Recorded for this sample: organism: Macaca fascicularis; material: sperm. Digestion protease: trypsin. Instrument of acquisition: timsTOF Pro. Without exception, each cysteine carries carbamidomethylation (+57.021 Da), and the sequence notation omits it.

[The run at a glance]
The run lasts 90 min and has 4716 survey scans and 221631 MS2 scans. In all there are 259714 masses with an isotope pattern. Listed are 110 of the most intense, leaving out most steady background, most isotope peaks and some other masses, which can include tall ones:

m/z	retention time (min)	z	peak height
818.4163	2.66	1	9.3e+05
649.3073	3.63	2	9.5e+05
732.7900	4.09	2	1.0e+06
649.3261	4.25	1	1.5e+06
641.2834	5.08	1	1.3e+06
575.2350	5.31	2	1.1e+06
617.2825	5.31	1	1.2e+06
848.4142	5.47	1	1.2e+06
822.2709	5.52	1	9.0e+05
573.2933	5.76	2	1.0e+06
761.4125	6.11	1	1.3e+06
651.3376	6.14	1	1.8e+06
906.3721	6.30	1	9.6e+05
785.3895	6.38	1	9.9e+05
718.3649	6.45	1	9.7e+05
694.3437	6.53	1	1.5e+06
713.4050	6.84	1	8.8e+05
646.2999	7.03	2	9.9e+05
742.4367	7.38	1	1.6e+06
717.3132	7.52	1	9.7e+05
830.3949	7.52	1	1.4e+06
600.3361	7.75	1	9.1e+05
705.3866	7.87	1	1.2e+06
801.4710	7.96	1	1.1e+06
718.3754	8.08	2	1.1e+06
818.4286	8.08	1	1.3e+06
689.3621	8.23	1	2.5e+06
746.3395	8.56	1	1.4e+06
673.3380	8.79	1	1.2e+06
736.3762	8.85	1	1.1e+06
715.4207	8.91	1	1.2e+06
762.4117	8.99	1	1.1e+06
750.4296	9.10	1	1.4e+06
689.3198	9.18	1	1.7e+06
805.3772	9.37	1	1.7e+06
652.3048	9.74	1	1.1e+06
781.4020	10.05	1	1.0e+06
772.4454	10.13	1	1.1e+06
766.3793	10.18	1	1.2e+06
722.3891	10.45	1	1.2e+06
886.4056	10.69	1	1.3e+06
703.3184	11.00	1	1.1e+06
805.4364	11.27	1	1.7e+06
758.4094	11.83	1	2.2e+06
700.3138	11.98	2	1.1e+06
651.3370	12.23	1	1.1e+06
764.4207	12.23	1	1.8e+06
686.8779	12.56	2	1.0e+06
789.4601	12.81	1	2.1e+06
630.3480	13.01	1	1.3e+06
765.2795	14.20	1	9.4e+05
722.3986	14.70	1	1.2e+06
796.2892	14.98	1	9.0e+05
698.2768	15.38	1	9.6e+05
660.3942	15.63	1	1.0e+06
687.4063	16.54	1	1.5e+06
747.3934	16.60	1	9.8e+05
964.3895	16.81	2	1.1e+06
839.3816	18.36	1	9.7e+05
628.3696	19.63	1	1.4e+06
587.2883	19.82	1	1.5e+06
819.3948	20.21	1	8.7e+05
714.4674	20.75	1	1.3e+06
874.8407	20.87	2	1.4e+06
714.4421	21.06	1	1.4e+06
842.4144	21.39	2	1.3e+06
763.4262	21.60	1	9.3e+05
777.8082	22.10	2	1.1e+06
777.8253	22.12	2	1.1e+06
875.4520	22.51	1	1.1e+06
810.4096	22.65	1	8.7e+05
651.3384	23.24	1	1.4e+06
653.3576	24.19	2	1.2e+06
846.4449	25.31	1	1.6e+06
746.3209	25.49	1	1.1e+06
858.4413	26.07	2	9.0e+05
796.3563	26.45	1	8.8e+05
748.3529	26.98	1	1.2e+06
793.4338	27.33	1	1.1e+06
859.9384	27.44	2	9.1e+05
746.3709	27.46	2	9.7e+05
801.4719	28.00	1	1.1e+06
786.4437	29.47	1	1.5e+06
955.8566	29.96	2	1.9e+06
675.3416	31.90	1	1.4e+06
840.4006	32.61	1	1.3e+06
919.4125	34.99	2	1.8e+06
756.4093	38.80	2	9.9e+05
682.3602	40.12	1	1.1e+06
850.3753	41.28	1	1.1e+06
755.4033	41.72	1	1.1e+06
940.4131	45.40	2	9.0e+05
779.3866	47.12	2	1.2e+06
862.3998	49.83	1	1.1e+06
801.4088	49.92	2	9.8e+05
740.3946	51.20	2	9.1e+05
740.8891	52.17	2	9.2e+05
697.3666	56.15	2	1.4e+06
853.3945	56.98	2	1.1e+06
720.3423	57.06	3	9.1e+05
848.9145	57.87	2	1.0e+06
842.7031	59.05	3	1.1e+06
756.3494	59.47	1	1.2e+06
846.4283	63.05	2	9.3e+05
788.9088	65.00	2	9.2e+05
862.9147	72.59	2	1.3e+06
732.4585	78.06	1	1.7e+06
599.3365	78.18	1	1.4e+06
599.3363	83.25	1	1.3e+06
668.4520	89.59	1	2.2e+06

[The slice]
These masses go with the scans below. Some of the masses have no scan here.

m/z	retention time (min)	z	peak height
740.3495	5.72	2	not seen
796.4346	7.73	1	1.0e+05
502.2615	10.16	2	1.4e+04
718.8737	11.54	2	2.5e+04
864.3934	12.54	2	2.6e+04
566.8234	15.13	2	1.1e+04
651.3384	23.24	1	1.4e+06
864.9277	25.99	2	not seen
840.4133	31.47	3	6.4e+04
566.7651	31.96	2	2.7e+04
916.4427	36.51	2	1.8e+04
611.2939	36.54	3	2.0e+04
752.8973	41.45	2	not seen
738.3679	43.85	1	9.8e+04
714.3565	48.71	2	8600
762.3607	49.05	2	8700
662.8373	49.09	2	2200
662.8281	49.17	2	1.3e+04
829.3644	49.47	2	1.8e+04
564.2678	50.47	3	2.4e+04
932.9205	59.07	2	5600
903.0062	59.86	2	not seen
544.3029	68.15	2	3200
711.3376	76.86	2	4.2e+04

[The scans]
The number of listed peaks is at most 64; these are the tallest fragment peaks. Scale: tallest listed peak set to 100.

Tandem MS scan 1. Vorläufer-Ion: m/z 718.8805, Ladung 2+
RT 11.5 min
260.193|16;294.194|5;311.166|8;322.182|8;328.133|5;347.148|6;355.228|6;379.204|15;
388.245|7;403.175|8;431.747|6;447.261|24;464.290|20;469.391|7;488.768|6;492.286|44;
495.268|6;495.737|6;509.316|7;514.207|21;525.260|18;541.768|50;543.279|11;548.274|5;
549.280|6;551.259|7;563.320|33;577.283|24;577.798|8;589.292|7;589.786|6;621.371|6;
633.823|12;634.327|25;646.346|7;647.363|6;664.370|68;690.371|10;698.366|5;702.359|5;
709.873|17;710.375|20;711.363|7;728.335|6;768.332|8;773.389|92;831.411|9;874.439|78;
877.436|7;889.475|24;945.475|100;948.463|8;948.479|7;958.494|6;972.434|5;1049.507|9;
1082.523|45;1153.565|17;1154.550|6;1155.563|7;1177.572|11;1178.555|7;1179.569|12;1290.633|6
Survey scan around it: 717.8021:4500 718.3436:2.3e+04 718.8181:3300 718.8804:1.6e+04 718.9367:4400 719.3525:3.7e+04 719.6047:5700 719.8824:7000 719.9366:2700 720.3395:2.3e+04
Plausible peptides:
1. GIIAHATPQCQIK: very high
Fragment ions:
260.193|16 = y2;294.194|5 = ?;311.166|8 = ?;322.182|8 = int(IAH);328.133|5 = ?;347.148|6 = ?;355.228|6 = b4;379.204|15 = ?;
388.245|7 = y3;403.175|8 = ?;431.747|6 = ?;447.261|24 = ?;464.290|20 = a5;469.391|7 = ?;488.768|6 = ?;492.286|44 = b5;
495.268|6 = ?;495.737|6 = ?;509.316|7 = ?;514.207|21 = ?;525.260|18 = b10(2+);541.768|50 = y9(2+);543.279|11 = ?;548.274|5 = y4;
549.280|6 = ?;551.259|7 = ?;563.320|33 = b6;577.283|24 = y10(2+);577.798|8 = ?;589.292|7 = b11(2+);589.786|6 = ?;621.371|6 = ?;
633.823|12 = y11(2+);634.327|25 = ?;646.346|7 = ?;647.363|6 = ?;664.370|68 = b7;690.371|10 = y12(2+);698.366|5 = ?;702.359|5 = ?;
709.873|17 = prec-H2O(2+);710.375|20 = prec-NH3(2+);711.363|7 = ?;728.335|6 = ?;768.332|8 = ?;773.389|92 = y6;831.411|9 = ?;874.439|78 = y7;
877.436|7 = ?;889.475|24 = b9;945.475|100 = y8;948.463|8 = ?;948.479|7 = ?;958.494|6 = ?;972.434|5 = ?;1049.507|9 = b10;
1082.523|45 = y9;1153.565|17 = y10;1154.550|6 = ?;1155.563|7 = ?;1177.572|11 = b11;1178.555|7 = ?;1179.569|12 = ?;1290.633|6 = b12

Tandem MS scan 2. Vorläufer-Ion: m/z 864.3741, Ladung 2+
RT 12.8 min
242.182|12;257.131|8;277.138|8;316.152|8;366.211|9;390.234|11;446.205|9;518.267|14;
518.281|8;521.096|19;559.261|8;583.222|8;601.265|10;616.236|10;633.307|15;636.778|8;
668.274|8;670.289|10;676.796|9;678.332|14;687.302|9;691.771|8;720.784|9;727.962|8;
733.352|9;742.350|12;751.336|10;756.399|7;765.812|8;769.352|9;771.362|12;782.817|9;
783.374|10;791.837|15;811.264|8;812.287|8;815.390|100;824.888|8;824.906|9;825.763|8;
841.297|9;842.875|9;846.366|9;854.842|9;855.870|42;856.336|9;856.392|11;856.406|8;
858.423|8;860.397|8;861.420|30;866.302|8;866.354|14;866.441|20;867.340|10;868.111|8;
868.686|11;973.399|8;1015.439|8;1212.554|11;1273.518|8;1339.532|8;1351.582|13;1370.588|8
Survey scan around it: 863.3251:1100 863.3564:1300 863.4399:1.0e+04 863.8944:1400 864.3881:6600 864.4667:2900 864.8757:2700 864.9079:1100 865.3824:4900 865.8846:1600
Plausible peptides:
1. FQTSHS[Phospho]VTQNEELK: moderate
2. FQTS[Phospho]HSVTQNEELK: very low
The doubt is over which residue is modified.
Fragment ions (top candidate):
242.182|12 = ?;257.131|8 = ?;277.138|8 = ?;316.152|8 = ?;366.211|9 = ?;390.234|11 = ?;446.205|9 = b4-H2O;518.267|14 = ?;
518.281|8 = y4;521.096|19 = ?;559.261|8 = ?;583.222|8 = ?;601.265|10 = b5;616.236|10 = ?;633.307|15 = ?;636.778|8 = ?;
668.274|8 = ?;670.289|10 = b6-H3PO4;676.796|9 = ?;678.332|14 = ?;687.302|9 = ?;691.771|8 = ?;720.784|9 = ?;727.962|8 = ?;
733.352|9 = ?;742.350|12 = b13-H3PO4(2+);751.336|10 = ?;756.399|7 = ?;765.812|8 = ?;769.352|9 = b7-H3PO4;771.362|12 = ?;782.817|9 = b13-NH3(2+);
783.374|10 = ?;791.837|15 = ?;811.264|8 = ?;812.287|8 = ?;815.390|100 = prec-H3PO4(2+);824.888|8 = ?;824.906|9 = ?;825.763|8 = ?;
841.297|9 = ?;842.875|9 = ?;846.366|9 = ?;854.842|9 = ?;855.870|42 = prec-NH3(2+);856.336|9 = ?;856.392|11 = ?;856.406|8 = ?;
858.423|8 = ?;860.397|8 = ?;861.420|30 = y7;866.302|8 = ?;866.354|14 = ?;866.441|20 = ?;867.340|10 = b7;868.111|8 = ?;
868.686|11 = ?;973.399|8 = ?;1015.439|8 = ?;1212.554|11 = ?;1273.518|8 = ?;1339.532|8 = b11;1351.582|13 = y11;1370.588|8 = b12-H3PO4

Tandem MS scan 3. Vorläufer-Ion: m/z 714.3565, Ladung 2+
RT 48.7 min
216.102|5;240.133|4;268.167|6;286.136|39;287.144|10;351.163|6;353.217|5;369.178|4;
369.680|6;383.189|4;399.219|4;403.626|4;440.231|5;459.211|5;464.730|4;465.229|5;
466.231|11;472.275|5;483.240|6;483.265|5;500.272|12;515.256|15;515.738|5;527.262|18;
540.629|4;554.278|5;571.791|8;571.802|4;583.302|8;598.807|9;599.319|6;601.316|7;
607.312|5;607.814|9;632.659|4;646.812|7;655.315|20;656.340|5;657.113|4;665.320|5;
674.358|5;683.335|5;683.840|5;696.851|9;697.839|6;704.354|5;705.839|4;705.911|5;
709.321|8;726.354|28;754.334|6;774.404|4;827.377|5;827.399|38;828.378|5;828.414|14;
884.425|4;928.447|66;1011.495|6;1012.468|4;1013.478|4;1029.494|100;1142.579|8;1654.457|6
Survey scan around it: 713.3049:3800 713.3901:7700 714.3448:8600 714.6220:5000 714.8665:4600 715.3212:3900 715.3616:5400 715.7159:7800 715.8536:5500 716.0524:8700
Plausible peptides:
1. VDAITTTAQSHQR: very high
Fragment ions:
216.102|5 = ?;240.133|4 = ?;268.167|6 = ?;286.136|39 = b3;287.144|10 = ?;351.163|6 = ?;353.217|5 = ?;369.178|4 = ?;
369.680|6 = ?;383.189|4 = ?;399.219|4 = b4;403.626|4 = ?;440.231|5 = y3;459.211|5 = ?;464.730|4 = y8(2+);465.229|5 = y8(2+) isotope;
466.231|11 = ?;472.275|5 = a5;483.240|6 = ?;483.265|5 = ?;500.272|12 = b5;515.256|15 = y9(2+);515.738|5 = ?;527.262|18 = y4;
540.629|4 = ?;554.278|5 = b11-H2O(2+);571.791|8 = ?;571.802|4 = y10(2+);583.302|8 = b6-H2O;598.807|9 = y11-NH3(2+);599.319|6 = ?;601.316|7 = b6;
607.312|5 = y11(2+);607.814|9 = ?;632.659|4 = ?;646.812|7 = ?;655.315|20 = y5;656.340|5 = ?;657.113|4 = ?;665.320|5 = ?;
674.358|5 = ?;683.335|5 = ?;683.840|5 = ?;696.851|9 = ?;697.839|6 = ?;704.354|5 = ?;705.839|4 = prec-NH3(2+);705.911|5 = ?;
709.321|8 = y6-NH3;726.354|28 = y6;754.334|6 = ?;774.404|4 = ?;827.377|5 = ?;827.399|38 = y7;828.378|5 = ?;828.414|14 = ?;
884.425|4 = b9-NH3;928.447|66 = y8;1011.495|6 = y9-H2O;1012.468|4 = y9-NH3;1013.478|4 = y9-NH3 isotope;1029.494|100 = y9;1142.579|8 = y10;1654.457|6 = ?

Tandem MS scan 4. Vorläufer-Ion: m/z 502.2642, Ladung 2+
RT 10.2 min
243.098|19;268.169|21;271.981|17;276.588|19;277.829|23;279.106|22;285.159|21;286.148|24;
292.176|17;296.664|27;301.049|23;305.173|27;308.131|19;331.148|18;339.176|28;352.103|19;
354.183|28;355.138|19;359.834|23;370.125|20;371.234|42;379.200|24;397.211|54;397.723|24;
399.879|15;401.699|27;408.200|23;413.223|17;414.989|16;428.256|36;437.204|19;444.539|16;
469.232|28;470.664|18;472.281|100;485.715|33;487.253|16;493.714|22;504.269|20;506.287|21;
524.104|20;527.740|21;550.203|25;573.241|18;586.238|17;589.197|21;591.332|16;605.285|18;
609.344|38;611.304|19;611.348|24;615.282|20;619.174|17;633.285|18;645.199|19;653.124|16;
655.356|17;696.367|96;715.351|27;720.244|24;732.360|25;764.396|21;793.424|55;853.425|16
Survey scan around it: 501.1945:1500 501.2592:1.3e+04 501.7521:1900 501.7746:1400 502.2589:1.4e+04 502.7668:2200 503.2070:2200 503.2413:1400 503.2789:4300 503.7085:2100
Plausible peptides:
1. [Gln->pyro-Glu]-QVPSHTVPR: very high
Fragment ions:
243.098|19 = ?;268.169|21 = ?;271.981|17 = ?;276.588|19 = ?;277.829|23 = ?;279.106|22 = ?;285.159|21 = ?;286.148|24 = ?;
292.176|17 = ?;296.664|27 = y5-NH3(2+);301.049|23 = ?;305.173|27 = y5(2+);308.131|19 = ?;331.148|18 = ?;339.176|28 = ?;352.103|19 = ?;
354.183|28 = ?;355.138|19 = ?;359.834|23 = ?;370.125|20 = ?;371.234|42 = y3;379.200|24 = ?;397.211|54 = y7(2+);397.723|24 = ?;
399.879|15 = ?;401.699|27 = ?;408.200|23 = ?;413.223|17 = ?;414.989|16 = ?;428.256|36 = ?;437.204|19 = ?;444.539|16 = ?;
469.232|28 = ?;470.664|18 = ?;472.281|100 = y4;485.715|33 = ?;487.253|16 = ?;493.714|22 = ?;504.269|20 = ?;506.287|21 = ?;
524.104|20 = ?;527.740|21 = ?;550.203|25 = ?;573.241|18 = ?;586.238|17 = ?;589.197|21 = ?;591.332|16 = y5-H2O;605.285|18 = ?;
609.344|38 = y5;611.304|19 = ?;611.348|24 = ?;615.282|20 = b6-H2O;619.174|17 = ?;633.285|18 = b6;645.199|19 = ?;653.124|16 = ?;
655.356|17 = ?;696.367|96 = y6;715.351|27 = ?;720.244|24 = ?;732.360|25 = b7;764.396|21 = ?;793.424|55 = y7;853.425|16 = ?

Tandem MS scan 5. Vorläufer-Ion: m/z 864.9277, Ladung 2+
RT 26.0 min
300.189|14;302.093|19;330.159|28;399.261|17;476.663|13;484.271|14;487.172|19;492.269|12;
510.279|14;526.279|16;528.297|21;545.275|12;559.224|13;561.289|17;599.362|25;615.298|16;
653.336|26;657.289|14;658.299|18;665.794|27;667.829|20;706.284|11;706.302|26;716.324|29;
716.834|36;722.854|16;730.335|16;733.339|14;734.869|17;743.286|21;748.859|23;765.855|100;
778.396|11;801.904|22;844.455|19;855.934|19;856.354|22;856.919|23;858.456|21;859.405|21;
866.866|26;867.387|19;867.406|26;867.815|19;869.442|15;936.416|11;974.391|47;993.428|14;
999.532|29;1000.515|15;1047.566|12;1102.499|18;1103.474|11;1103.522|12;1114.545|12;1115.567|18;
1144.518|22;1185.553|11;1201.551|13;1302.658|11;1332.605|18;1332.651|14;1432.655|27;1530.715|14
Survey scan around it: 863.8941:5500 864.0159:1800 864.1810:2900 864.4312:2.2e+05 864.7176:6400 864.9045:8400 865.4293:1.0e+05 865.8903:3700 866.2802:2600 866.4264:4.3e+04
Plausible peptides:
1. VVVTEVKEDDAFYSK: very high
Fragment ions:
300.189|14 = int(VVT);302.093|19 = int(DDA);330.159|28 = ?;399.261|17 = b4;476.663|13 = ?;484.271|14 = ?;487.172|19 = ?;492.269|12 = ?;
510.279|14 = b5-H2O;526.279|16 = ?;528.297|21 = b5;545.275|12 = ?;559.224|13 = ?;561.289|17 = ?;599.362|25 = ?;615.298|16 = y5;
653.336|26 = ?;657.289|14 = y11-NH3(2+);658.299|18 = ?;665.794|27 = y11(2+);667.829|20 = ?;706.284|11 = ?;706.302|26 = ?;716.324|29 = y12(2+);
716.834|36 = ?;722.854|16 = ?;730.335|16 = y6;733.339|14 = ?;734.869|17 = ?;743.286|21 = ?;748.859|23 = ?;765.855|100 = y13(2+);
778.396|11 = ?;801.904|22 = ?;844.455|19 = ?;855.934|19 = prec-H2O(2+);856.354|22 = ?;856.919|23 = ?;858.456|21 = ?;859.405|21 = ?;
866.866|26 = ?;867.387|19 = ?;867.406|26 = ?;867.815|19 = ?;869.442|15 = ?;936.416|11 = ?;974.391|47 = y8;993.428|14 = ?;
999.532|29 = b9;1000.515|15 = ?;1047.566|12 = ?;1102.499|18 = y9;1103.474|11 = ?;1103.522|12 = ?;1114.545|12 = b10;1115.567|18 = ?;
1144.518|22 = ?;1185.553|11 = ?;1201.551|13 = y10;1302.658|11 = ?;1332.605|18 = ?;1332.651|14 = b12;1432.655|27 = ?;1530.715|14 = y13

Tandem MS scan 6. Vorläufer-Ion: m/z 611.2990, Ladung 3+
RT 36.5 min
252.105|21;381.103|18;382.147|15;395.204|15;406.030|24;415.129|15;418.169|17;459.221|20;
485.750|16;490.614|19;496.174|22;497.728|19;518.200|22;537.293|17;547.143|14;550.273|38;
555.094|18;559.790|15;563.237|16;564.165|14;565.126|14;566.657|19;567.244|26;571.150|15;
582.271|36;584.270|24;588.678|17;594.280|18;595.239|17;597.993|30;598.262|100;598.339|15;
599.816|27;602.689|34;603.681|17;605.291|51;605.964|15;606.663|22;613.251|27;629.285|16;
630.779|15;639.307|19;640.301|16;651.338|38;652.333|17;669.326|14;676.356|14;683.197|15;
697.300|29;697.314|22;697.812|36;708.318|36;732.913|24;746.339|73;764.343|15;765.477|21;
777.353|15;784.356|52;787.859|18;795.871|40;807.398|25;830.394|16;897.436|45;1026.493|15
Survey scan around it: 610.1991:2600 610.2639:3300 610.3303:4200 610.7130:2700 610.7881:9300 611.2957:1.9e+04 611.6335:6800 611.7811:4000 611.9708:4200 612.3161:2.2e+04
Plausible peptides:
1. QLVVDNHEISVYQCK: very high
Fragment ions:
252.105|21 = ?;381.103|18 = ?;382.147|15 = ?;395.204|15 = ?;406.030|24 = ?;415.129|15 = ?;418.169|17 = y3-NH3;459.221|20 = b8-H2O(2+);
485.750|16 = ?;490.614|19 = ?;496.174|22 = int(DNHE);497.728|19 = ?;518.200|22 = ?;537.293|17 = b5-H2O;547.143|14 = ?;550.273|38 = ?;
555.094|18 = ?;559.790|15 = ?;563.237|16 = ?;564.165|14 = ?;565.126|14 = ?;566.657|19 = ?;567.244|26 = ?;571.150|15 = ?;
582.271|36 = y9(2+);584.270|24 = ?;588.678|17 = ?;594.280|18 = ?;595.239|17 = ?;597.993|30 = ?;598.262|100 = y4;598.339|15 = ?;
599.816|27 = ?;602.689|34 = ?;603.681|17 = ?;605.291|51 = prec-H2O(3+);605.964|15 = ?;606.663|22 = ?;613.251|27 = ?;629.285|16 = ?;
630.779|15 = y10-NH3(2+);639.307|19 = ?;640.301|16 = ?;651.338|38 = b6-H2O;652.333|17 = ?;669.326|14 = ?;676.356|14 = ?;683.197|15 = ?;
697.300|29 = ?;697.314|22 = y5;697.812|36 = ?;708.318|36 = ?;732.913|24 = ?;746.339|73 = y12(2+);764.343|15 = ?;765.477|21 = ?;
777.353|15 = ?;784.356|52 = y6;787.859|18 = ?;795.871|40 = y13(2+);807.398|25 = ?;830.394|16 = ?;897.436|45 = y7;1026.493|15 = y8

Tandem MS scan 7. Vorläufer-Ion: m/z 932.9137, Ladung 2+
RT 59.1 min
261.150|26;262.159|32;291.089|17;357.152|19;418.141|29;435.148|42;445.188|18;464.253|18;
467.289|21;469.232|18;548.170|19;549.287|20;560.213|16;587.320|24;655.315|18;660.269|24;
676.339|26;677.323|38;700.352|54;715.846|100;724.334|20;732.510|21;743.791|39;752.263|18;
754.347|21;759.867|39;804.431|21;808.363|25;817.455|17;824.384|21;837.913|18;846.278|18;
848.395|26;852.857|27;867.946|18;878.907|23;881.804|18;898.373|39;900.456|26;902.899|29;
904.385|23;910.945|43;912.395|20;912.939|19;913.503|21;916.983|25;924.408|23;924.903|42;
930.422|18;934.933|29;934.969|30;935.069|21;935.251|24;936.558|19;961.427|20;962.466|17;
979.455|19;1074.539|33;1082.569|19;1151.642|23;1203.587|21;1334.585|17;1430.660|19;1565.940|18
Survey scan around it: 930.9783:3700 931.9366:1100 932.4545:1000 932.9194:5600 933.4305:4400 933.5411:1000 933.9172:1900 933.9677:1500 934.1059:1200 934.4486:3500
Plausible peptides:
1. TMDSPMQIHFEQLCK: low
Fragment ions:
261.150|26 = ?;262.159|32 = ?;291.089|17 = ?;357.152|19 = ?;418.141|29 = ?;435.148|42 = b4;445.188|18 = ?;464.253|18 = ?;
467.289|21 = ?;469.232|18 = ?;548.170|19 = ?;549.287|20 = ?;560.213|16 = ?;587.320|24 = ?;655.315|18 = ?;660.269|24 = ?;
676.339|26 = ?;677.323|38 = y5;700.352|54 = ?;715.846|100 = y11(2+);724.334|20 = ?;732.510|21 = ?;743.791|39 = ?;752.263|18 = ?;
754.347|21 = ?;759.867|39 = ?;804.431|21 = ?;808.363|25 = y13-NH3(2+);817.455|17 = ?;824.384|21 = y6;837.913|18 = ?;846.278|18 = ?;
848.395|26 = ?;852.857|27 = ?;867.946|18 = ?;878.907|23 = ?;881.804|18 = ?;898.373|39 = ?;900.456|26 = ?;902.899|29 = ?;
904.385|23 = b8;910.945|43 = ?;912.395|20 = ?;912.939|19 = ?;913.503|21 = ?;916.983|25 = ?;924.408|23 = prec-NH3(2+);924.903|42 = prec-NH3(2+) isotope;
930.422|18 = ?;934.933|29 = ?;934.969|30 = ?;935.069|21 = ?;935.251|24 = ?;936.558|19 = ?;961.427|20 = ?;962.466|17 = ?;
979.455|19 = ?;1074.539|33 = y8;1082.569|19 = ?;1151.642|23 = ?;1203.587|21 = ?;1334.585|17 = ?;1430.660|19 = y11;1565.940|18 = ?

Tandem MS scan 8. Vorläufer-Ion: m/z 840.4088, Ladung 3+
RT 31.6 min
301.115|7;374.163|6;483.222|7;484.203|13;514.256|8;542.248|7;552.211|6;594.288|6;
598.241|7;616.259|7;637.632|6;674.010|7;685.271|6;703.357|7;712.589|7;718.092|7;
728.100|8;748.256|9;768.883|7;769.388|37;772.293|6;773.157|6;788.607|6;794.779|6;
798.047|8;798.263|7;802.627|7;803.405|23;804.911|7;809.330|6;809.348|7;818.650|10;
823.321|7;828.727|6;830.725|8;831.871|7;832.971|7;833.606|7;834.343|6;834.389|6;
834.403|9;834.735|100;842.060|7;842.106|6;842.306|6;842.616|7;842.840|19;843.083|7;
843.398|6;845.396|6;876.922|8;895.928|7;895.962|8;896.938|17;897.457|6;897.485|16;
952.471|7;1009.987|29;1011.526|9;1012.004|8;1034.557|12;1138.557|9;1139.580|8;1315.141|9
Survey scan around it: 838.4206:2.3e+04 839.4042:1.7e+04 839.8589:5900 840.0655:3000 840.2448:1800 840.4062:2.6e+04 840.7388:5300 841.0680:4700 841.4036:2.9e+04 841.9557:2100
Plausible peptides:
1. QDGSLDLNAAESGVQHKPSAPQGGR: high
Fragment ions:
301.115|7 = b3;374.163|6 = ?;483.222|7 = b5-H2O;484.203|13 = b5-NH3;514.256|8 = ?;542.248|7 = ?;552.211|6 = ?;594.288|6 = ?;
598.241|7 = b6-H2O;616.259|7 = b6;637.632|6 = ?;674.010|7 = ?;685.271|6 = ?;703.357|7 = y14(2+);712.589|7 = ?;718.092|7 = ?;
728.100|8 = ?;748.256|9 = ?;768.883|7 = ?;769.388|37 = y8;772.293|6 = ?;773.157|6 = ?;788.607|6 = ?;794.779|6 = ?;
798.047|8 = ?;798.263|7 = ?;802.627|7 = ?;803.405|23 = y16(2+);804.911|7 = ?;809.330|6 = ?;809.348|7 = ?;818.650|10 = ?;
823.321|7 = ?;828.727|6 = ?;830.725|8 = ?;831.871|7 = ?;832.971|7 = ?;833.606|7 = ?;834.343|6 = ?;834.389|6 = ?;
834.403|9 = prec-H2O(3+);834.735|100 = prec-NH3(3+);842.060|7 = ?;842.106|6 = ?;842.306|6 = ?;842.616|7 = ?;842.840|19 = ?;843.083|7 = ?;
843.398|6 = b8;845.396|6 = ?;876.922|8 = ?;895.928|7 = ?;895.962|8 = y18(2+);896.938|17 = ?;897.457|6 = ?;897.485|16 = y9;
952.471|7 = ?;1009.987|29 = y20(2+);1011.526|9 = ?;1012.004|8 = ?;1034.557|12 = y10;1138.557|9 = y23(2+);1139.580|8 = ?;1315.141|9 = ?

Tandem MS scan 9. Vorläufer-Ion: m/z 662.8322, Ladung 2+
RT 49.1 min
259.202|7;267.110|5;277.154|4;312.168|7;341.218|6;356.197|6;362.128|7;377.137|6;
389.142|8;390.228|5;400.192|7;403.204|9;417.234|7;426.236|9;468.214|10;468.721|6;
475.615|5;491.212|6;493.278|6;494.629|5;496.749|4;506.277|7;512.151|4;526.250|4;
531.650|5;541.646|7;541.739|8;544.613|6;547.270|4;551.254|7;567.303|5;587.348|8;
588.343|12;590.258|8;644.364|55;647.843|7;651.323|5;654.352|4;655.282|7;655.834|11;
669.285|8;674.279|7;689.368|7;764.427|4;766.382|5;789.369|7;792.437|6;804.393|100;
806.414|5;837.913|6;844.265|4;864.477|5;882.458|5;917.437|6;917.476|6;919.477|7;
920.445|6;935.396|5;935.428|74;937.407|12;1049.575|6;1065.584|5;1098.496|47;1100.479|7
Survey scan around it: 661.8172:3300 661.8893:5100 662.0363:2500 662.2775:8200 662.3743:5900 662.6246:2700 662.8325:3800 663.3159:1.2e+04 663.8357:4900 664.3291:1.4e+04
Plausible peptides:
1. LLYMCGGLLER: very high
Fragment ions:
259.202|7 = ?;267.110|5 = ?;277.154|4 = int(LY);312.168|7 = ?;341.218|6 = ?;356.197|6 = ?;362.128|7 = ?;377.137|6 = ?;
389.142|8 = ?;390.228|5 = b3;400.192|7 = ?;403.204|9 = ?;417.234|7 = y3;426.236|9 = ?;468.214|10 = y8(2+);468.721|6 = ?;
475.615|5 = ?;491.212|6 = ?;493.278|6 = ?;494.629|5 = ?;496.749|4 = ?;506.277|7 = ?;512.151|4 = ?;526.250|4 = ?;
531.650|5 = ?;541.646|7 = ?;541.739|8 = ?;544.613|6 = ?;547.270|4 = ?;551.254|7 = ?;567.303|5 = ?;587.348|8 = y5;
588.343|12 = ?;590.258|8 = ?;644.364|55 = y6;647.843|7 = ?;651.323|5 = ?;654.352|4 = ?;655.282|7 = ?;655.834|11 = ?;
669.285|8 = ?;674.279|7 = ?;689.368|7 = ?;764.427|4 = ?;766.382|5 = ?;789.369|7 = ?;792.437|6 = ?;804.393|100 = y7;
806.414|5 = ?;837.913|6 = ?;844.265|4 = ?;864.477|5 = ?;882.458|5 = ?;917.437|6 = y8-H2O;917.476|6 = ?;919.477|7 = ?;
920.445|6 = ?;935.396|5 = ?;935.428|74 = y8;937.407|12 = ?;1049.575|6 = ?;1065.584|5 = ?;1098.496|47 = y9;1100.479|7 = ?

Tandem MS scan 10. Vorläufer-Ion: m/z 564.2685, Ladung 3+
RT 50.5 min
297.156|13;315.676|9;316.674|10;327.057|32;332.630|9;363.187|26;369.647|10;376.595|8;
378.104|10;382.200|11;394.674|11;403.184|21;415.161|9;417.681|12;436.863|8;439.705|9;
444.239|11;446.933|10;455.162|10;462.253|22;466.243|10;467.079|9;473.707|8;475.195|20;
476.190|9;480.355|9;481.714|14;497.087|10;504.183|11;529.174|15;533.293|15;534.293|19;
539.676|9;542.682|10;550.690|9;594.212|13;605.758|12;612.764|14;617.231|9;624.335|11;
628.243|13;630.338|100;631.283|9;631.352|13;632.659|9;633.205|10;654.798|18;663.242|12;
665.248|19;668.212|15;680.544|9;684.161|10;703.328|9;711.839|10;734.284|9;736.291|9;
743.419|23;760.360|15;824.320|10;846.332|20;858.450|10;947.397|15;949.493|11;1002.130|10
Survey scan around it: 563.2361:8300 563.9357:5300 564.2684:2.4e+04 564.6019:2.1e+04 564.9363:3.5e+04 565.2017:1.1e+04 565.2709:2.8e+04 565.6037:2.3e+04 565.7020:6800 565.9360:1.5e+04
Plausible peptides: not identified

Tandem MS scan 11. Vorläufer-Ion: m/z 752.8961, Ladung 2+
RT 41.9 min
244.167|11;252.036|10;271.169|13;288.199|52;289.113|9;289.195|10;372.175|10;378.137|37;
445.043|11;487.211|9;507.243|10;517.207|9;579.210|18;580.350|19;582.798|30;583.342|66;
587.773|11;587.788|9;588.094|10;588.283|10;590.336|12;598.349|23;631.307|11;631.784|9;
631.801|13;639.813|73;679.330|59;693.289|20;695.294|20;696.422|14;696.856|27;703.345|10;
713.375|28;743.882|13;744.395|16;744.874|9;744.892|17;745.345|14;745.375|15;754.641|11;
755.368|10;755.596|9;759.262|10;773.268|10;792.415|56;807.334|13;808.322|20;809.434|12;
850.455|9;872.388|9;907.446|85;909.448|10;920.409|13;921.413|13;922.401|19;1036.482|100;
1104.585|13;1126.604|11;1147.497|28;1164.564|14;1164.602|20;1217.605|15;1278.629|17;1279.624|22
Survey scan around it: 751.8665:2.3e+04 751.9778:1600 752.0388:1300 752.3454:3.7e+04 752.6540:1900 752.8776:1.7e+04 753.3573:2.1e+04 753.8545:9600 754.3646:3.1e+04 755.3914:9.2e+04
Plausible peptides:
1. LINKEDIFEDLR: very high
Fragment ions:
244.167|11 = ?;252.036|10 = ?;271.169|13 = y2-NH3;288.199|52 = y2;289.113|9 = ?;289.195|10 = ?;372.175|10 = ?;378.137|37 = ?;
445.043|11 = ?;487.211|9 = int(NKED);507.243|10 = ?;517.207|9 = ?;579.210|18 = ?;580.350|19 = b5-H2O;582.798|30 = y9(2+);583.342|66 = ?;
587.773|11 = ?;587.788|9 = ?;588.094|10 = ?;588.283|10 = ?;590.336|12 = ?;598.349|23 = b5;631.307|11 = y10-NH3(2+);631.784|9 = ?;
631.801|13 = ?;639.813|73 = y10(2+);679.330|59 = y5;693.289|20 = ?;695.294|20 = ?;696.422|14 = ?;696.856|27 = ?;703.345|10 = ?;
713.375|28 = b6;743.882|13 = prec-H2O(2+);744.395|16 = prec-NH3(2+);744.874|9 = ?;744.892|17 = prec-NH3(2+) isotope;745.345|14 = ?;745.375|15 = ?;754.641|11 = ?;
755.368|10 = ?;755.596|9 = ?;759.262|10 = ?;773.268|10 = ?;792.415|56 = y6;807.334|13 = ?;808.322|20 = ?;809.434|12 = b7-NH3;
850.455|9 = ?;872.388|9 = ?;907.446|85 = y7;909.448|10 = ?;920.409|13 = ?;921.413|13 = ?;922.401|19 = ?;1036.482|100 = y8;
1104.585|13 = ?;1126.604|11 = ?;1147.497|28 = ?;1164.564|14 = ?;1164.602|20 = y9;1217.605|15 = b10;1278.629|17 = y10;1279.624|22 = y10 isotope

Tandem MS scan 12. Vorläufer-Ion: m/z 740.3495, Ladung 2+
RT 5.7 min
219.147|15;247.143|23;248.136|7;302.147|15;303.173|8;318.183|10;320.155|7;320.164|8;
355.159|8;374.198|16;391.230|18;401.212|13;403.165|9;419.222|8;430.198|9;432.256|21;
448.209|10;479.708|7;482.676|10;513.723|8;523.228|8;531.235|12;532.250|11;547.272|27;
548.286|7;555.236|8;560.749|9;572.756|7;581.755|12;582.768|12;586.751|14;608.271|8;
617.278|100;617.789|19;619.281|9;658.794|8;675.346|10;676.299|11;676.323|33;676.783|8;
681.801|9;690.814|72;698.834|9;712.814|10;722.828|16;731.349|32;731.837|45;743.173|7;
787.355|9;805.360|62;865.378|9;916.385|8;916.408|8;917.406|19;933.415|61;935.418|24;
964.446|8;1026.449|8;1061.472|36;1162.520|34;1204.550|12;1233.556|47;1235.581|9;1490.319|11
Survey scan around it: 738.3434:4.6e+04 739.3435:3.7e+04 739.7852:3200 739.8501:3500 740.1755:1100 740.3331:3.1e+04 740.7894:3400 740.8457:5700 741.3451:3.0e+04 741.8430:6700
Plausible peptides:
1. VFATQQEEDREK: very high
Fragment ions:
219.147|15 = a2;247.143|23 = b2;248.136|7 = ?;302.147|15 = int(FAT-H2O);303.173|8 = ?;318.183|10 = b3;320.155|7 = int(FAT);320.164|8 = ?;
355.159|8 = ?;374.198|16 = ?;391.230|18 = a4;401.212|13 = b4-H2O;403.165|9 = ?;419.222|8 = b4;430.198|9 = ?;432.256|21 = y3;
448.209|10 = ?;479.708|7 = ?;482.676|10 = ?;513.723|8 = ?;523.228|8 = ?;531.235|12 = y8(2+);532.250|11 = ?;547.272|27 = b5;
548.286|7 = ?;555.236|8 = ?;560.749|9 = ?;572.756|7 = y9-H2O(2+);581.755|12 = y9(2+);582.768|12 = ?;586.751|14 = ?;608.271|8 = y10-H2O(2+);
617.278|100 = y10(2+);617.789|19 = ?;619.281|9 = ?;658.794|8 = b11-NH3(2+);675.346|10 = b6;676.299|11 = ?;676.323|33 = y5;676.783|8 = ?;
681.801|9 = y11-H2O(2+);690.814|72 = y11(2+);698.834|9 = ?;712.814|10 = ?;722.828|16 = ?;731.349|32 = prec-H2O(2+);731.837|45 = prec-NH3(2+);743.173|7 = ?;
787.355|9 = b7-NH3;805.360|62 = y6;865.378|9 = ?;916.385|8 = ?;916.408|8 = b8-NH3;917.406|19 = ?;933.415|61 = b8;935.418|24 = ?;
964.446|8 = ?;1026.449|8 = ?;1061.472|36 = y8;1162.520|34 = y9;1204.550|12 = b10;1233.556|47 = y10;1235.581|9 = ?;1490.319|11 = ?

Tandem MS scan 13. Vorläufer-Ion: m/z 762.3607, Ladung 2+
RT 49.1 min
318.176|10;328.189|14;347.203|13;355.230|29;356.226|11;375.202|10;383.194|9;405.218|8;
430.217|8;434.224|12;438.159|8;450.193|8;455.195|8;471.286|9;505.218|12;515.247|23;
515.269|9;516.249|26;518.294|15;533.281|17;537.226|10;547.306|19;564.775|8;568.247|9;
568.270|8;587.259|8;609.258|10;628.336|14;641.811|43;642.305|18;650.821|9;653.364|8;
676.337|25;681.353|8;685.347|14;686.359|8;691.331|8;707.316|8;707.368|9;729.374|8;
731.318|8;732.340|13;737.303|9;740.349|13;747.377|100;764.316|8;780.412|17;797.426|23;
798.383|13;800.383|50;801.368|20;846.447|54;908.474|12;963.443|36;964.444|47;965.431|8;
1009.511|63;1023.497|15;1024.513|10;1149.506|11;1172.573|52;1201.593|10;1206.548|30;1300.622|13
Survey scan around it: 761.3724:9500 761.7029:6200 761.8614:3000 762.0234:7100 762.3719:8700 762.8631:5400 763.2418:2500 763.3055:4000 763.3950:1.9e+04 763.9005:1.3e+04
Plausible peptides:
1. AFVGWYN[Deamidated]GLPENR: very high
Fragment ions:
318.176|10 = b3;328.189|14 = ?;347.203|13 = a4;355.230|29 = ?;356.226|11 = ?;375.202|10 = b4;383.194|9 = ?;405.218|8 = ?;
430.217|8 = ?;434.224|12 = ?;438.159|8 = ?;450.193|8 = ?;455.195|8 = ?;471.286|9 = ?;505.218|12 = ?;515.247|23 = y4;
515.269|9 = ?;516.249|26 = ?;518.294|15 = ?;533.281|17 = ?;537.226|10 = ?;547.306|19 = ?;564.775|8 = ?;568.247|9 = ?;
568.270|8 = ?;587.259|8 = ?;609.258|10 = ?;628.336|14 = y5;641.811|43 = ?;642.305|18 = ?;650.821|9 = ?;653.364|8 = ?;
676.337|25 = ?;681.353|8 = ?;685.347|14 = y6;686.359|8 = ?;691.331|8 = ?;707.316|8 = ?;707.368|9 = ?;729.374|8 = ?;
731.318|8 = ?;732.340|13 = ?;737.303|9 = ?;740.349|13 = ?;747.377|100 = ?;764.316|8 = ?;780.412|17 = ?;797.426|23 = ?;
798.383|13 = ?;800.383|50 = y7;801.368|20 = ?;846.447|54 = ?;908.474|12 = ?;963.443|36 = y8;964.444|47 = ?;965.431|8 = ?;
1009.511|63 = ?;1023.497|15 = ?;1024.513|10 = ?;1149.506|11 = y9;1172.573|52 = ?;1201.593|10 = ?;1206.548|30 = y10;1300.622|13 = ?

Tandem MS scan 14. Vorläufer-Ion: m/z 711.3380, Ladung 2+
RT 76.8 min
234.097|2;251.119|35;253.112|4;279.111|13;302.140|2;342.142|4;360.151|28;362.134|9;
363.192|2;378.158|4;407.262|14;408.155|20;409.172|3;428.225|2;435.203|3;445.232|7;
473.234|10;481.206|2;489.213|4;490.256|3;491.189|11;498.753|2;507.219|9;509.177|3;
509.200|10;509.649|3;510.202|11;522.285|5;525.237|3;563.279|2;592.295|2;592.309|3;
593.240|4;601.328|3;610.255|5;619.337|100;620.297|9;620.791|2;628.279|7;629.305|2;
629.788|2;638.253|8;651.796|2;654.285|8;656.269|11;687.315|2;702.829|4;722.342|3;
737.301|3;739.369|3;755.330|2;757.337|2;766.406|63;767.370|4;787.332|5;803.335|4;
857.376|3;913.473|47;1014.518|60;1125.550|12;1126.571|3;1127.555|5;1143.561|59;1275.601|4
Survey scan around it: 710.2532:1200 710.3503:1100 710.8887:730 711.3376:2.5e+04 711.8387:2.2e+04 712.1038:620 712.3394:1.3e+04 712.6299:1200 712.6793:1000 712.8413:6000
Plausible peptides:
1. FMETFFPDFIK: very high
Fragment ions:
234.097|2 = ?;251.119|35 = a2;253.112|4 = ?;279.111|13 = b2;302.140|2 = ?;342.142|4 = ?;360.151|28 = int(FPD);362.134|9 = int(MET);
363.192|2 = ?;378.158|4 = ?;407.262|14 = y3;408.155|20 = b3;409.172|3 = ?;428.225|2 = ?;435.203|3 = ?;445.232|7 = ?;
473.234|10 = int(PDFI);481.206|2 = a4;489.213|4 = ?;490.256|3 = ?;491.189|11 = b4-H2O;498.753|2 = y8-H2O(2+);507.219|9 = int(FFPD);509.177|3 = ?;
509.200|10 = b4;509.649|3 = ?;510.202|11 = ?;522.285|5 = y4;525.237|3 = ?;563.279|2 = y9-H2O(2+);592.295|2 = ?;592.309|3 = ?;
593.240|4 = ?;601.328|3 = y5-H2O;610.255|5 = ?;619.337|100 = y5;620.297|9 = ?;620.791|2 = ?;628.279|7 = ?;629.305|2 = ?;
629.788|2 = ?;638.253|8 = b5-H2O;651.796|2 = ?;654.285|8 = ?;656.269|11 = b5;687.315|2 = ?;702.829|4 = prec-NH3(2+);722.342|3 = ?;
737.301|3 = ?;739.369|3 = ?;755.330|2 = ?;757.337|2 = ?;766.406|63 = y6;767.370|4 = ?;787.332|5 = ?;803.335|4 = b6;
857.376|3 = ?;913.473|47 = y7;1014.518|60 = y8;1125.550|12 = y9-H2O;1126.571|3 = ?;1127.555|5 = ?;1143.561|59 = y9;1275.601|4 = ?

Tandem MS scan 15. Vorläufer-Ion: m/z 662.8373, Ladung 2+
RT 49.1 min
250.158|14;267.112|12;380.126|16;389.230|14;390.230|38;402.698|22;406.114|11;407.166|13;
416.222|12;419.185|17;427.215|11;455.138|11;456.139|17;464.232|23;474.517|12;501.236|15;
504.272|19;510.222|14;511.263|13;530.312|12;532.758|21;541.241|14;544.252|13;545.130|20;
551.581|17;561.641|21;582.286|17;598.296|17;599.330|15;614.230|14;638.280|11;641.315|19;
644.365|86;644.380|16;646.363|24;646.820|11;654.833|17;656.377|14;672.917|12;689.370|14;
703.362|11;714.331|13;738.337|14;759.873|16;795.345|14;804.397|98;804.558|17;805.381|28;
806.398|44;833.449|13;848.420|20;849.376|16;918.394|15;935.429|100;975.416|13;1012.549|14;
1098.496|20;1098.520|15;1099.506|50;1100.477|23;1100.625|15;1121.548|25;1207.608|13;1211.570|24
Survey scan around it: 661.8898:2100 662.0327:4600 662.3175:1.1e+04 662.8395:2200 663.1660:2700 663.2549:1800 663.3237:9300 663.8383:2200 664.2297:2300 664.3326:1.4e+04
Same precursor as scan 9 and at about the same time. The peaks in common include scan 9's b3, y6, y7, y8 and y9.
Plausible peptides:
1. LLYMCGGLLER: very high
Fragment ions:
250.158|14 = ?;267.112|12 = ?;380.126|16 = ?;389.230|14 = ?;390.230|38 = b3;402.698|22 = y7(2+);406.114|11 = int(MCGG);407.166|13 = ?;
416.222|12 = ?;419.185|17 = ?;427.215|11 = ?;455.138|11 = int(YMC);456.139|17 = ?;464.232|23 = ?;474.517|12 = ?;501.236|15 = ?;
504.272|19 = ?;510.222|14 = ?;511.263|13 = ?;530.312|12 = ?;532.758|21 = ?;541.241|14 = y9-NH3(2+);544.252|13 = ?;545.130|20 = ?;
551.581|17 = ?;561.641|21 = ?;582.286|17 = ?;598.296|17 = ?;599.330|15 = ?;614.230|14 = ?;638.280|11 = ?;641.315|19 = ?;
644.365|86 = y6;644.380|16 = ?;646.363|24 = ?;646.820|11 = ?;654.833|17 = ?;656.377|14 = ?;672.917|12 = ?;689.370|14 = ?;
703.362|11 = ?;714.331|13 = ?;738.337|14 = b6;759.873|16 = ?;795.345|14 = b7;804.397|98 = y7;804.558|17 = ?;805.381|28 = ?;
806.398|44 = ?;833.449|13 = ?;848.420|20 = ?;849.376|16 = ?;918.394|15 = y8-NH3;935.429|100 = y8;975.416|13 = ?;1012.549|14 = ?;
1098.496|20 = y9;1098.520|15 = ?;1099.506|50 = ?;1100.477|23 = ?;1100.625|15 = ?;1121.548|25 = ?;1207.608|13 = ?;1211.570|24 = y10

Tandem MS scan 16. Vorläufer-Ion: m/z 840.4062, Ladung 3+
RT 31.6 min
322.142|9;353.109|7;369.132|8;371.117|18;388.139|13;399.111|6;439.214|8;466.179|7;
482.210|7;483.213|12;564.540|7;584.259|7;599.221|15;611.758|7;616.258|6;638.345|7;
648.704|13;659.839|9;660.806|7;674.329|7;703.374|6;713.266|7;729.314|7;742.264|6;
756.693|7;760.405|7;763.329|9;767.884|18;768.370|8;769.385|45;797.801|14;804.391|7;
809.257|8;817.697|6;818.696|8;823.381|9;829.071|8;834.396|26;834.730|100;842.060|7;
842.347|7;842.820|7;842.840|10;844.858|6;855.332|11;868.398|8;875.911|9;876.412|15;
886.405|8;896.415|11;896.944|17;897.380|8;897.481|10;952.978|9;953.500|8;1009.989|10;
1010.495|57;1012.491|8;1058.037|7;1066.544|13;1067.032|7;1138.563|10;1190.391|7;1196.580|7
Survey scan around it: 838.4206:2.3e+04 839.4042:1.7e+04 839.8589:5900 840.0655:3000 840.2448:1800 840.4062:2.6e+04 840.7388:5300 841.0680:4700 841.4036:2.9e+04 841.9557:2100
Same precursor as scan 8 and at about the same time. Shared peaks include scan 8's b6, y8, y9, y14(2+), y20(2+) and y23(2+).
Plausible peptides:
1. QDGSLDLNAAESGVQHKPSAPQGGR: high
Fragment ions:
322.142|9 = ?;353.109|7 = ?;369.132|8 = ?;371.117|18 = b4-NH3;388.139|13 = b4;399.111|6 = ?;439.214|8 = ?;466.179|7 = ?;
482.210|7 = ?;483.213|12 = b5-H2O;564.540|7 = ?;584.259|7 = ?;599.221|15 = b6-NH3;611.758|7 = ?;616.258|6 = b6;638.345|7 = ?;
648.704|13 = ?;659.839|9 = y13(2+);660.806|7 = ?;674.329|7 = ?;703.374|6 = y14(2+);713.266|7 = ?;729.314|7 = ?;742.264|6 = ?;
756.693|7 = ?;760.405|7 = ?;763.329|9 = ?;767.884|18 = y15(2+);768.370|8 = ?;769.385|45 = y8;797.801|14 = ?;804.391|7 = ?;
809.257|8 = ?;817.697|6 = ?;818.696|8 = ?;823.381|9 = ?;829.071|8 = ?;834.396|26 = prec-H2O(3+);834.730|100 = prec-NH3(3+);842.060|7 = ?;
842.347|7 = ?;842.820|7 = ?;842.840|10 = ?;844.858|6 = ?;855.332|11 = ?;868.398|8 = ?;875.911|9 = b17(2+);876.412|15 = b17(2+) isotope;
886.405|8 = ?;896.415|11 = b9-H2O;896.944|17 = ?;897.380|8 = b9-NH3;897.481|10 = y9;952.978|9 = ?;953.500|8 = ?;1009.989|10 = y20(2+);
1010.495|57 = ?;1012.491|8 = ?;1058.037|7 = y21-NH3(2+);1066.544|13 = y21(2+);1067.032|7 = ?;1138.563|10 = y23(2+);1190.391|7 = ?;1196.580|7 = ?

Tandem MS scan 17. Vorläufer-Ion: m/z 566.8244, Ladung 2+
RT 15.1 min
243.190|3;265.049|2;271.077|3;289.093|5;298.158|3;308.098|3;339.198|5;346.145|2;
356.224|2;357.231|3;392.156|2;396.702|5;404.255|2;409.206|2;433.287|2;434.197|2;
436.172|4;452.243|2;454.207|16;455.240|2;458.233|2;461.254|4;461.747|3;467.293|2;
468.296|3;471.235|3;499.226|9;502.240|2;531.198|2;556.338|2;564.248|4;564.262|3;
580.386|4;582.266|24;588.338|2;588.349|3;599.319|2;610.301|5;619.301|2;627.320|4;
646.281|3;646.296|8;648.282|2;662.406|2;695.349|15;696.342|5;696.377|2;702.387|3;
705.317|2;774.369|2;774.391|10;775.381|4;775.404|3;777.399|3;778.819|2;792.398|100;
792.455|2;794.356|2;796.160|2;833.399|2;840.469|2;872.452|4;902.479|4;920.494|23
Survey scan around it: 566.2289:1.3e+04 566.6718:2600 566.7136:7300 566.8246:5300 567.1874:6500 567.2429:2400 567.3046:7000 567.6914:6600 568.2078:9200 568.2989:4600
Plausible peptides:
1. VLKPIQCFK: very high
Fragment ions:
243.190|3 = ?;265.049|2 = ?;271.077|3 = ?;289.093|5 = int(QC);298.158|3 = ?;308.098|3 = ?;339.198|5 = int(PIQ);346.145|2 = ?;
356.224|2 = ?;357.231|3 = ?;392.156|2 = ?;396.702|5 = y6(2+);404.255|2 = ?;409.206|2 = ?;433.287|2 = ?;434.197|2 = ?;
436.172|4 = ?;452.243|2 = ?;454.207|16 = y3;455.240|2 = ?;458.233|2 = ?;461.254|4 = ?;461.747|3 = ?;467.293|2 = int(KPIQ);
468.296|3 = ?;471.235|3 = ?;499.226|9 = int(PIQC);502.240|2 = ?;531.198|2 = ?;556.338|2 = ?;564.248|4 = ?;564.262|3 = ?;
580.386|4 = ?;582.266|24 = y4;588.338|2 = ?;588.349|3 = ?;599.319|2 = ?;610.301|5 = ?;619.301|2 = ?;627.320|4 = ?;
646.281|3 = ?;646.296|8 = int(PIQCF);648.282|2 = ?;662.406|2 = ?;695.349|15 = y5;696.342|5 = ?;696.377|2 = ?;702.387|3 = ?;
705.317|2 = ?;774.369|2 = ?;774.391|10 = ?;775.381|4 = y6-NH3;775.404|3 = ?;777.399|3 = ?;778.819|2 = ?;792.398|100 = y6;
792.455|2 = ?;794.356|2 = ?;796.160|2 = ?;833.399|2 = ?;840.469|2 = ?;872.452|4 = ?;902.479|4 = ?;920.494|23 = y7

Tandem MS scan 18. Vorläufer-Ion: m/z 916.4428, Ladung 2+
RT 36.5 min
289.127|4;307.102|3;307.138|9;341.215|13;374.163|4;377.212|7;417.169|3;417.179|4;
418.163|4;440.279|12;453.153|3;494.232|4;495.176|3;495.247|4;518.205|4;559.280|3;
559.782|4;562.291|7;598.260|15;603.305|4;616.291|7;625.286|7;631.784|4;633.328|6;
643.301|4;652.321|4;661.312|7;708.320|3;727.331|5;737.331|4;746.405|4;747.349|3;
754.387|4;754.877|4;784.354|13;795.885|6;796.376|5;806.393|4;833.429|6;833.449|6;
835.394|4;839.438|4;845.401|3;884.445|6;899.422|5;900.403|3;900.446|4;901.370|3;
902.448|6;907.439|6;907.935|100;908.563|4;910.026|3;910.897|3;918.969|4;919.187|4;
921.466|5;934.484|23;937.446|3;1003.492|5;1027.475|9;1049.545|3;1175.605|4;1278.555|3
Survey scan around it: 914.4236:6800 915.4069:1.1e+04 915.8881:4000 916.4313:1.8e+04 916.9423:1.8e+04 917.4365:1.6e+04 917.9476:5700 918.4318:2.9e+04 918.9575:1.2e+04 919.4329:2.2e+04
Same neutral mass as scan 6, at another charge and at about the same time. Recurring here: scan 6's y4, y6 and y13(2+).
Plausible peptides:
1. QLVVDNHEISVYQCK: low
Fragment ions:
289.127|4 = y2-H2O;307.102|3 = ?;307.138|9 = y2;341.215|13 = b3;374.163|4 = ?;377.212|7 = ?;417.169|3 = ?;417.179|4 = ?;
418.163|4 = y3-NH3;440.279|12 = b4;453.153|3 = ?;494.232|4 = int(NHEI);495.176|3 = ?;495.247|4 = ?;518.205|4 = ?;559.280|3 = b10-H2O(2+);
559.782|4 = b10-NH3(2+);562.291|7 = ?;598.260|15 = y4;603.305|4 = ?;616.291|7 = ?;625.286|7 = ?;631.784|4 = ?;633.328|6 = ?;
643.301|4 = ?;652.321|4 = b6-NH3;661.312|7 = ?;708.320|3 = ?;727.331|5 = ?;737.331|4 = y12-H2O(2+);746.405|4 = ?;747.349|3 = ?;
754.387|4 = b13-H2O(2+);754.877|4 = b13-NH3(2+);784.354|13 = y6;795.885|6 = y13(2+);796.376|5 = ?;806.393|4 = b7;833.429|6 = ?;833.449|6 = ?;
835.394|4 = ?;839.438|4 = ?;845.401|3 = ?;884.445|6 = ?;899.422|5 = ?;900.403|3 = ?;900.446|4 = ?;901.370|3 = ?;
902.448|6 = ?;907.439|6 = prec-H2O(2+);907.935|100 = prec-NH3(2+);908.563|4 = ?;910.026|3 = ?;910.897|3 = ?;918.969|4 = ?;919.187|4 = ?;
921.466|5 = ?;934.484|23 = ?;937.446|3 = ?;1003.492|5 = ?;1027.475|9 = ?;1049.545|3 = ?;1175.605|4 = ?;1278.555|3 = ?

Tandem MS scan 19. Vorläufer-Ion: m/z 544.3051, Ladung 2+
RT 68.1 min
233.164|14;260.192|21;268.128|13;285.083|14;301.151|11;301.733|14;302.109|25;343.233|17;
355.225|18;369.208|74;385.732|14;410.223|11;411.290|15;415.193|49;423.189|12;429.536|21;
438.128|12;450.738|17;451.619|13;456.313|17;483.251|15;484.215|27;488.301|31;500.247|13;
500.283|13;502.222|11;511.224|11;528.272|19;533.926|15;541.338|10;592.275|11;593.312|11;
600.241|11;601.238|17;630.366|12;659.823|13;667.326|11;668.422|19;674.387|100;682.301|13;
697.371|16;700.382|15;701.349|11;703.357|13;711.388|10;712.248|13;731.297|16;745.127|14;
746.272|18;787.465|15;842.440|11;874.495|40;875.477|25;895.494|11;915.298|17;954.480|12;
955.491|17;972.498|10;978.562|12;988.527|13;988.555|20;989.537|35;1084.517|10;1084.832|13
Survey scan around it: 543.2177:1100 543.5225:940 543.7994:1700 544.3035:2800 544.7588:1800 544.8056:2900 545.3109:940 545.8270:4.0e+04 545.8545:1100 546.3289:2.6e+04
Plausible peptides:
1. VNSIWDLLK: very high
Fragment ions:
233.164|14 = ?;260.192|21 = y2;268.128|13 = ?;285.083|14 = ?;301.151|11 = b3;301.733|14 = ?;302.109|25 = ?;343.233|17 = ?;
355.225|18 = ?;369.208|74 = ?;385.732|14 = y6-NH3(2+);410.223|11 = ?;411.290|15 = ?;415.193|49 = int(IWD);423.189|12 = ?;429.536|21 = ?;
438.128|12 = ?;450.738|17 = ?;451.619|13 = ?;456.313|17 = ?;483.251|15 = ?;484.215|27 = ?;488.301|31 = y4;500.247|13 = ?;
500.283|13 = ?;502.222|11 = ?;511.224|11 = ?;528.272|19 = ?;533.926|15 = ?;541.338|10 = ?;592.275|11 = ?;593.312|11 = ?;
600.241|11 = ?;601.238|17 = ?;630.366|12 = ?;659.823|13 = ?;667.326|11 = ?;668.422|19 = ?;674.387|100 = y5;682.301|13 = ?;
697.371|16 = ?;700.382|15 = ?;701.349|11 = ?;703.357|13 = ?;711.388|10 = ?;712.248|13 = ?;731.297|16 = ?;745.127|14 = ?;
746.272|18 = ?;787.465|15 = y6;842.440|11 = ?;874.495|40 = y7;875.477|25 = ?;895.494|11 = ?;915.298|17 = ?;954.480|12 = ?;
955.491|17 = ?;972.498|10 = ?;978.562|12 = ?;988.527|13 = ?;988.555|20 = y8;989.537|35 = ?;1084.517|10 = ?;1084.832|13 = ?

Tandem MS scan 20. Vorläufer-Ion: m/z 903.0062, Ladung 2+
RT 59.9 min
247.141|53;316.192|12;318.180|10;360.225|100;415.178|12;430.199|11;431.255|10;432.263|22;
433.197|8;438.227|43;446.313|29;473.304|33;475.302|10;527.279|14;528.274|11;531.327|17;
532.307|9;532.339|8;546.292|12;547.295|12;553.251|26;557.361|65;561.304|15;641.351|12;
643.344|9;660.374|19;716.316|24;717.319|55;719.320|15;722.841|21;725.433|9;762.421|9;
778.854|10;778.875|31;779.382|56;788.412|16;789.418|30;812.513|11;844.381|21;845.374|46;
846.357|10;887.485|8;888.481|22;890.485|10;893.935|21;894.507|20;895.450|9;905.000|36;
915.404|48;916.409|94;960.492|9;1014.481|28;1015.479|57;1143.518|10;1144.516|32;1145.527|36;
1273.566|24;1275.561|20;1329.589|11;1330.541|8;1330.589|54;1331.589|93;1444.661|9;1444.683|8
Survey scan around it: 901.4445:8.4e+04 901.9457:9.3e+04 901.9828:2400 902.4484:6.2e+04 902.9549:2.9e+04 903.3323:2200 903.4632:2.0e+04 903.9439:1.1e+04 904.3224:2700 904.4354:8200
Plausible peptides:
1. ENLAVITDHGVVPLLSK: very low
Fragment ions:
247.141|53 = ?;316.192|12 = ?;318.180|10 = ?;360.225|100 = ?;415.178|12 = ?;430.199|11 = ?;431.255|10 = ?;432.263|22 = ?;
433.197|8 = ?;438.227|43 = ?;446.313|29 = ?;473.304|33 = ?;475.302|10 = y9(2+);527.279|14 = b5;528.274|11 = ?;531.327|17 = ?;
532.307|9 = ?;532.339|8 = ?;546.292|12 = ?;547.295|12 = ?;553.251|26 = ?;557.361|65 = y5;561.304|15 = ?;641.351|12 = ?;
643.344|9 = ?;660.374|19 = ?;716.316|24 = ?;717.319|55 = ?;719.320|15 = ?;722.841|21 = ?;725.433|9 = ?;762.421|9 = ?;
778.854|10 = ?;778.875|31 = ?;779.382|56 = ?;788.412|16 = ?;789.418|30 = ?;812.513|11 = y8;844.381|21 = ?;845.374|46 = ?;
846.357|10 = ?;887.485|8 = ?;888.481|22 = ?;890.485|10 = ?;893.935|21 = ?;894.507|20 = prec-NH3(2+);895.450|9 = ?;905.000|36 = ?;
915.404|48 = ?;916.409|94 = ?;960.492|9 = ?;1014.481|28 = ?;1015.479|57 = ?;1143.518|10 = ?;1144.516|32 = ?;1145.527|36 = ?;
1273.566|24 = ?;1275.561|20 = ?;1329.589|11 = ?;1330.541|8 = ?;1330.589|54 = ?;1331.589|93 = ?;1444.661|9 = ?;1444.683|8 = ?

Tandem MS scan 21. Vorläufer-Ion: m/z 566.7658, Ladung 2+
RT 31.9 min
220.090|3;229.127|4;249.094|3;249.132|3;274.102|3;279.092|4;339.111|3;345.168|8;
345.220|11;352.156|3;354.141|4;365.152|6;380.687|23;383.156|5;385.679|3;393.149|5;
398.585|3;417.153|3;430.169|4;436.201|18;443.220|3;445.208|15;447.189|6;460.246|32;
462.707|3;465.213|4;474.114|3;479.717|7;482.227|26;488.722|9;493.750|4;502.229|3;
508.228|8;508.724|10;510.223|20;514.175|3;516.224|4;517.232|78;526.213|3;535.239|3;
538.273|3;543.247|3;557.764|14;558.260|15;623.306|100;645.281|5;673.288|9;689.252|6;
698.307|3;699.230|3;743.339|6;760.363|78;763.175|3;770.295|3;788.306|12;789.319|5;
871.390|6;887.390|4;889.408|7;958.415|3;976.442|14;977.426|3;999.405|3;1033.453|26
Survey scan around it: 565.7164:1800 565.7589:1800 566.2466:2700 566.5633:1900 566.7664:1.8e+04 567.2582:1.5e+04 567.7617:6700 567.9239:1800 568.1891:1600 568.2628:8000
Plausible peptides:
1. VGSEHYDVAR: very high
Fragment ions:
220.090|3 = ?;229.127|4 = y2-NH3;249.094|3 = ?;249.132|3 = ?;274.102|3 = int(GSE);279.092|4 = ?;339.111|3 = ?;345.168|8 = ?;
345.220|11 = y3;352.156|3 = ?;354.141|4 = ?;365.152|6 = ?;380.687|23 = y6(2+);383.156|5 = ?;385.679|3 = ?;393.149|5 = ?;
398.585|3 = ?;417.153|3 = ?;430.169|4 = int(EHY);436.201|18 = y7-H2O(2+);443.220|3 = y4-NH3;445.208|15 = y7(2+);447.189|6 = ?;460.246|32 = y4;
462.707|3 = ?;465.213|4 = ?;474.114|3 = ?;479.717|7 = b9(2+);482.227|26 = a5;488.722|9 = y8(2+);493.750|4 = ?;502.229|3 = ?;
508.228|8 = y9-H2O(2+);508.724|10 = y9-NH3(2+);510.223|20 = b5;514.175|3 = ?;516.224|4 = ?;517.232|78 = y9(2+);526.213|3 = ?;535.239|3 = ?;
538.273|3 = ?;543.247|3 = ?;557.764|14 = prec-H2O(2+);558.260|15 = prec-NH3(2+);623.306|100 = y5;645.281|5 = ?;673.288|9 = b6;689.252|6 = ?;
698.307|3 = ?;699.230|3 = ?;743.339|6 = y6-NH3;760.363|78 = y6;763.175|3 = ?;770.295|3 = b7-H2O;788.306|12 = b7;789.319|5 = ?;
871.390|6 = y7-H2O;887.390|4 = b8;889.408|7 = y7;958.415|3 = b9;976.442|14 = y8;977.426|3 = ?;999.405|3 = ?;1033.453|26 = y9

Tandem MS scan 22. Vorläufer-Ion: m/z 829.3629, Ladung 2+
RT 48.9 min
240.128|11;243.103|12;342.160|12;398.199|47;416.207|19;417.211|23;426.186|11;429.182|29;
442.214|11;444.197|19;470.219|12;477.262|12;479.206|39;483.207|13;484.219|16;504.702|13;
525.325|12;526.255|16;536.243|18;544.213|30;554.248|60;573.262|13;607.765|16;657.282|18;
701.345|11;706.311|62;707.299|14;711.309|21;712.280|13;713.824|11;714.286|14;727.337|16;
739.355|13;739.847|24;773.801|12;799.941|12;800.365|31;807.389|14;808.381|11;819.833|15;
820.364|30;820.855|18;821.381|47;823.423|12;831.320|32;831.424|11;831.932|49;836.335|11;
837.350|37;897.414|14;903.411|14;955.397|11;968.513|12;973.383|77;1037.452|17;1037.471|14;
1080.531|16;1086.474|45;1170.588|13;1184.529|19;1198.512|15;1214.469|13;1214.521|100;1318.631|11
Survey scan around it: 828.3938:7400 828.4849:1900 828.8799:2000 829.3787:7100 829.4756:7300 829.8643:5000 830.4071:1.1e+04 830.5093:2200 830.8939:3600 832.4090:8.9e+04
Plausible peptides:
1. EGSGIGAIDSNLDWSH: high
Fragment ions:
240.128|11 = ?;243.103|12 = y2;342.160|12 = ?;398.199|47 = ?;416.207|19 = a5;417.211|23 = ?;426.186|11 = b5-H2O;429.182|29 = y3;
442.214|11 = ?;444.197|19 = b5;470.219|12 = ?;477.262|12 = ?;479.206|39 = ?;483.207|13 = b6-H2O;484.219|16 = ?;504.702|13 = ?;
525.325|12 = ?;526.255|16 = ?;536.243|18 = ?;544.213|30 = y4;554.248|60 = b7-H2O;573.262|13 = ?;607.765|16 = y11(2+);657.282|18 = y5;
701.345|11 = ?;706.311|62 = ?;707.299|14 = ?;711.309|21 = ?;712.280|13 = ?;713.824|11 = ?;714.286|14 = ?;727.337|16 = y14-H2O(2+);
739.355|13 = ?;739.847|24 = ?;773.801|12 = ?;799.941|12 = ?;800.365|31 = b9;807.389|14 = ?;808.381|11 = ?;819.833|15 = ?;
820.364|30 = prec-H2O(2+);820.855|18 = prec-NH3(2+);821.381|47 = ?;823.423|12 = ?;831.320|32 = ?;831.424|11 = ?;831.932|49 = ?;836.335|11 = ?;
837.350|37 = ?;897.414|14 = ?;903.411|14 = ?;955.397|11 = ?;968.513|12 = ?;973.383|77 = y8;1037.452|17 = ?;1037.471|14 = ?;
1080.531|16 = ?;1086.474|45 = y9;1170.588|13 = ?;1184.529|19 = ?;1198.512|15 = ?;1214.469|13 = ?;1214.521|100 = y11;1318.631|11 = ?

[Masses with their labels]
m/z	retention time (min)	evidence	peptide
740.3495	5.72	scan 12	VFATQQEEDREK
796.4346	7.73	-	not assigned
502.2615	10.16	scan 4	[Gln->pyro-Glu]-QVPSHTVPR
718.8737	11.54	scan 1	GIIAHATPQCQIK
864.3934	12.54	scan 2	FQTSHS[Phospho]VTQNEELK (site uncertain)
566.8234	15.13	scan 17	VLKPIQCFK
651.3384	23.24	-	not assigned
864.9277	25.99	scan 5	VVVTEVKEDDAFYSK
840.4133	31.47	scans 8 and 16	QDGSLDLNAAESGVQHKPSAPQGGR
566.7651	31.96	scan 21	VGSEHYDVAR
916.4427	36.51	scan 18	QLVVDNHEISVYQCK (uncertain)
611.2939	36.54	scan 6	QLVVDNHEISVYQCK
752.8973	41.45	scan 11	LINKEDIFEDLR
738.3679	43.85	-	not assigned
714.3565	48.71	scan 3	VDAITTTAQSHQR
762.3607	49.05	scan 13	AFVGWYN[Deamidated]GLPENR
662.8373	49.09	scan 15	LLYMCGGLLER
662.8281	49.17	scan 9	LLYMCGGLLER
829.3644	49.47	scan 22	EGSGIGAIDSNLDWSH
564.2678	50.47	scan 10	not assigned
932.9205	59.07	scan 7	TMDSPMQIHFEQLCK (only a guess)
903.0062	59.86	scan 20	ENLAVITDHGVVPLLSK (only a guess)
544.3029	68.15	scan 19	VNSIWDLLK
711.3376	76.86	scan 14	FMETFFPDFIK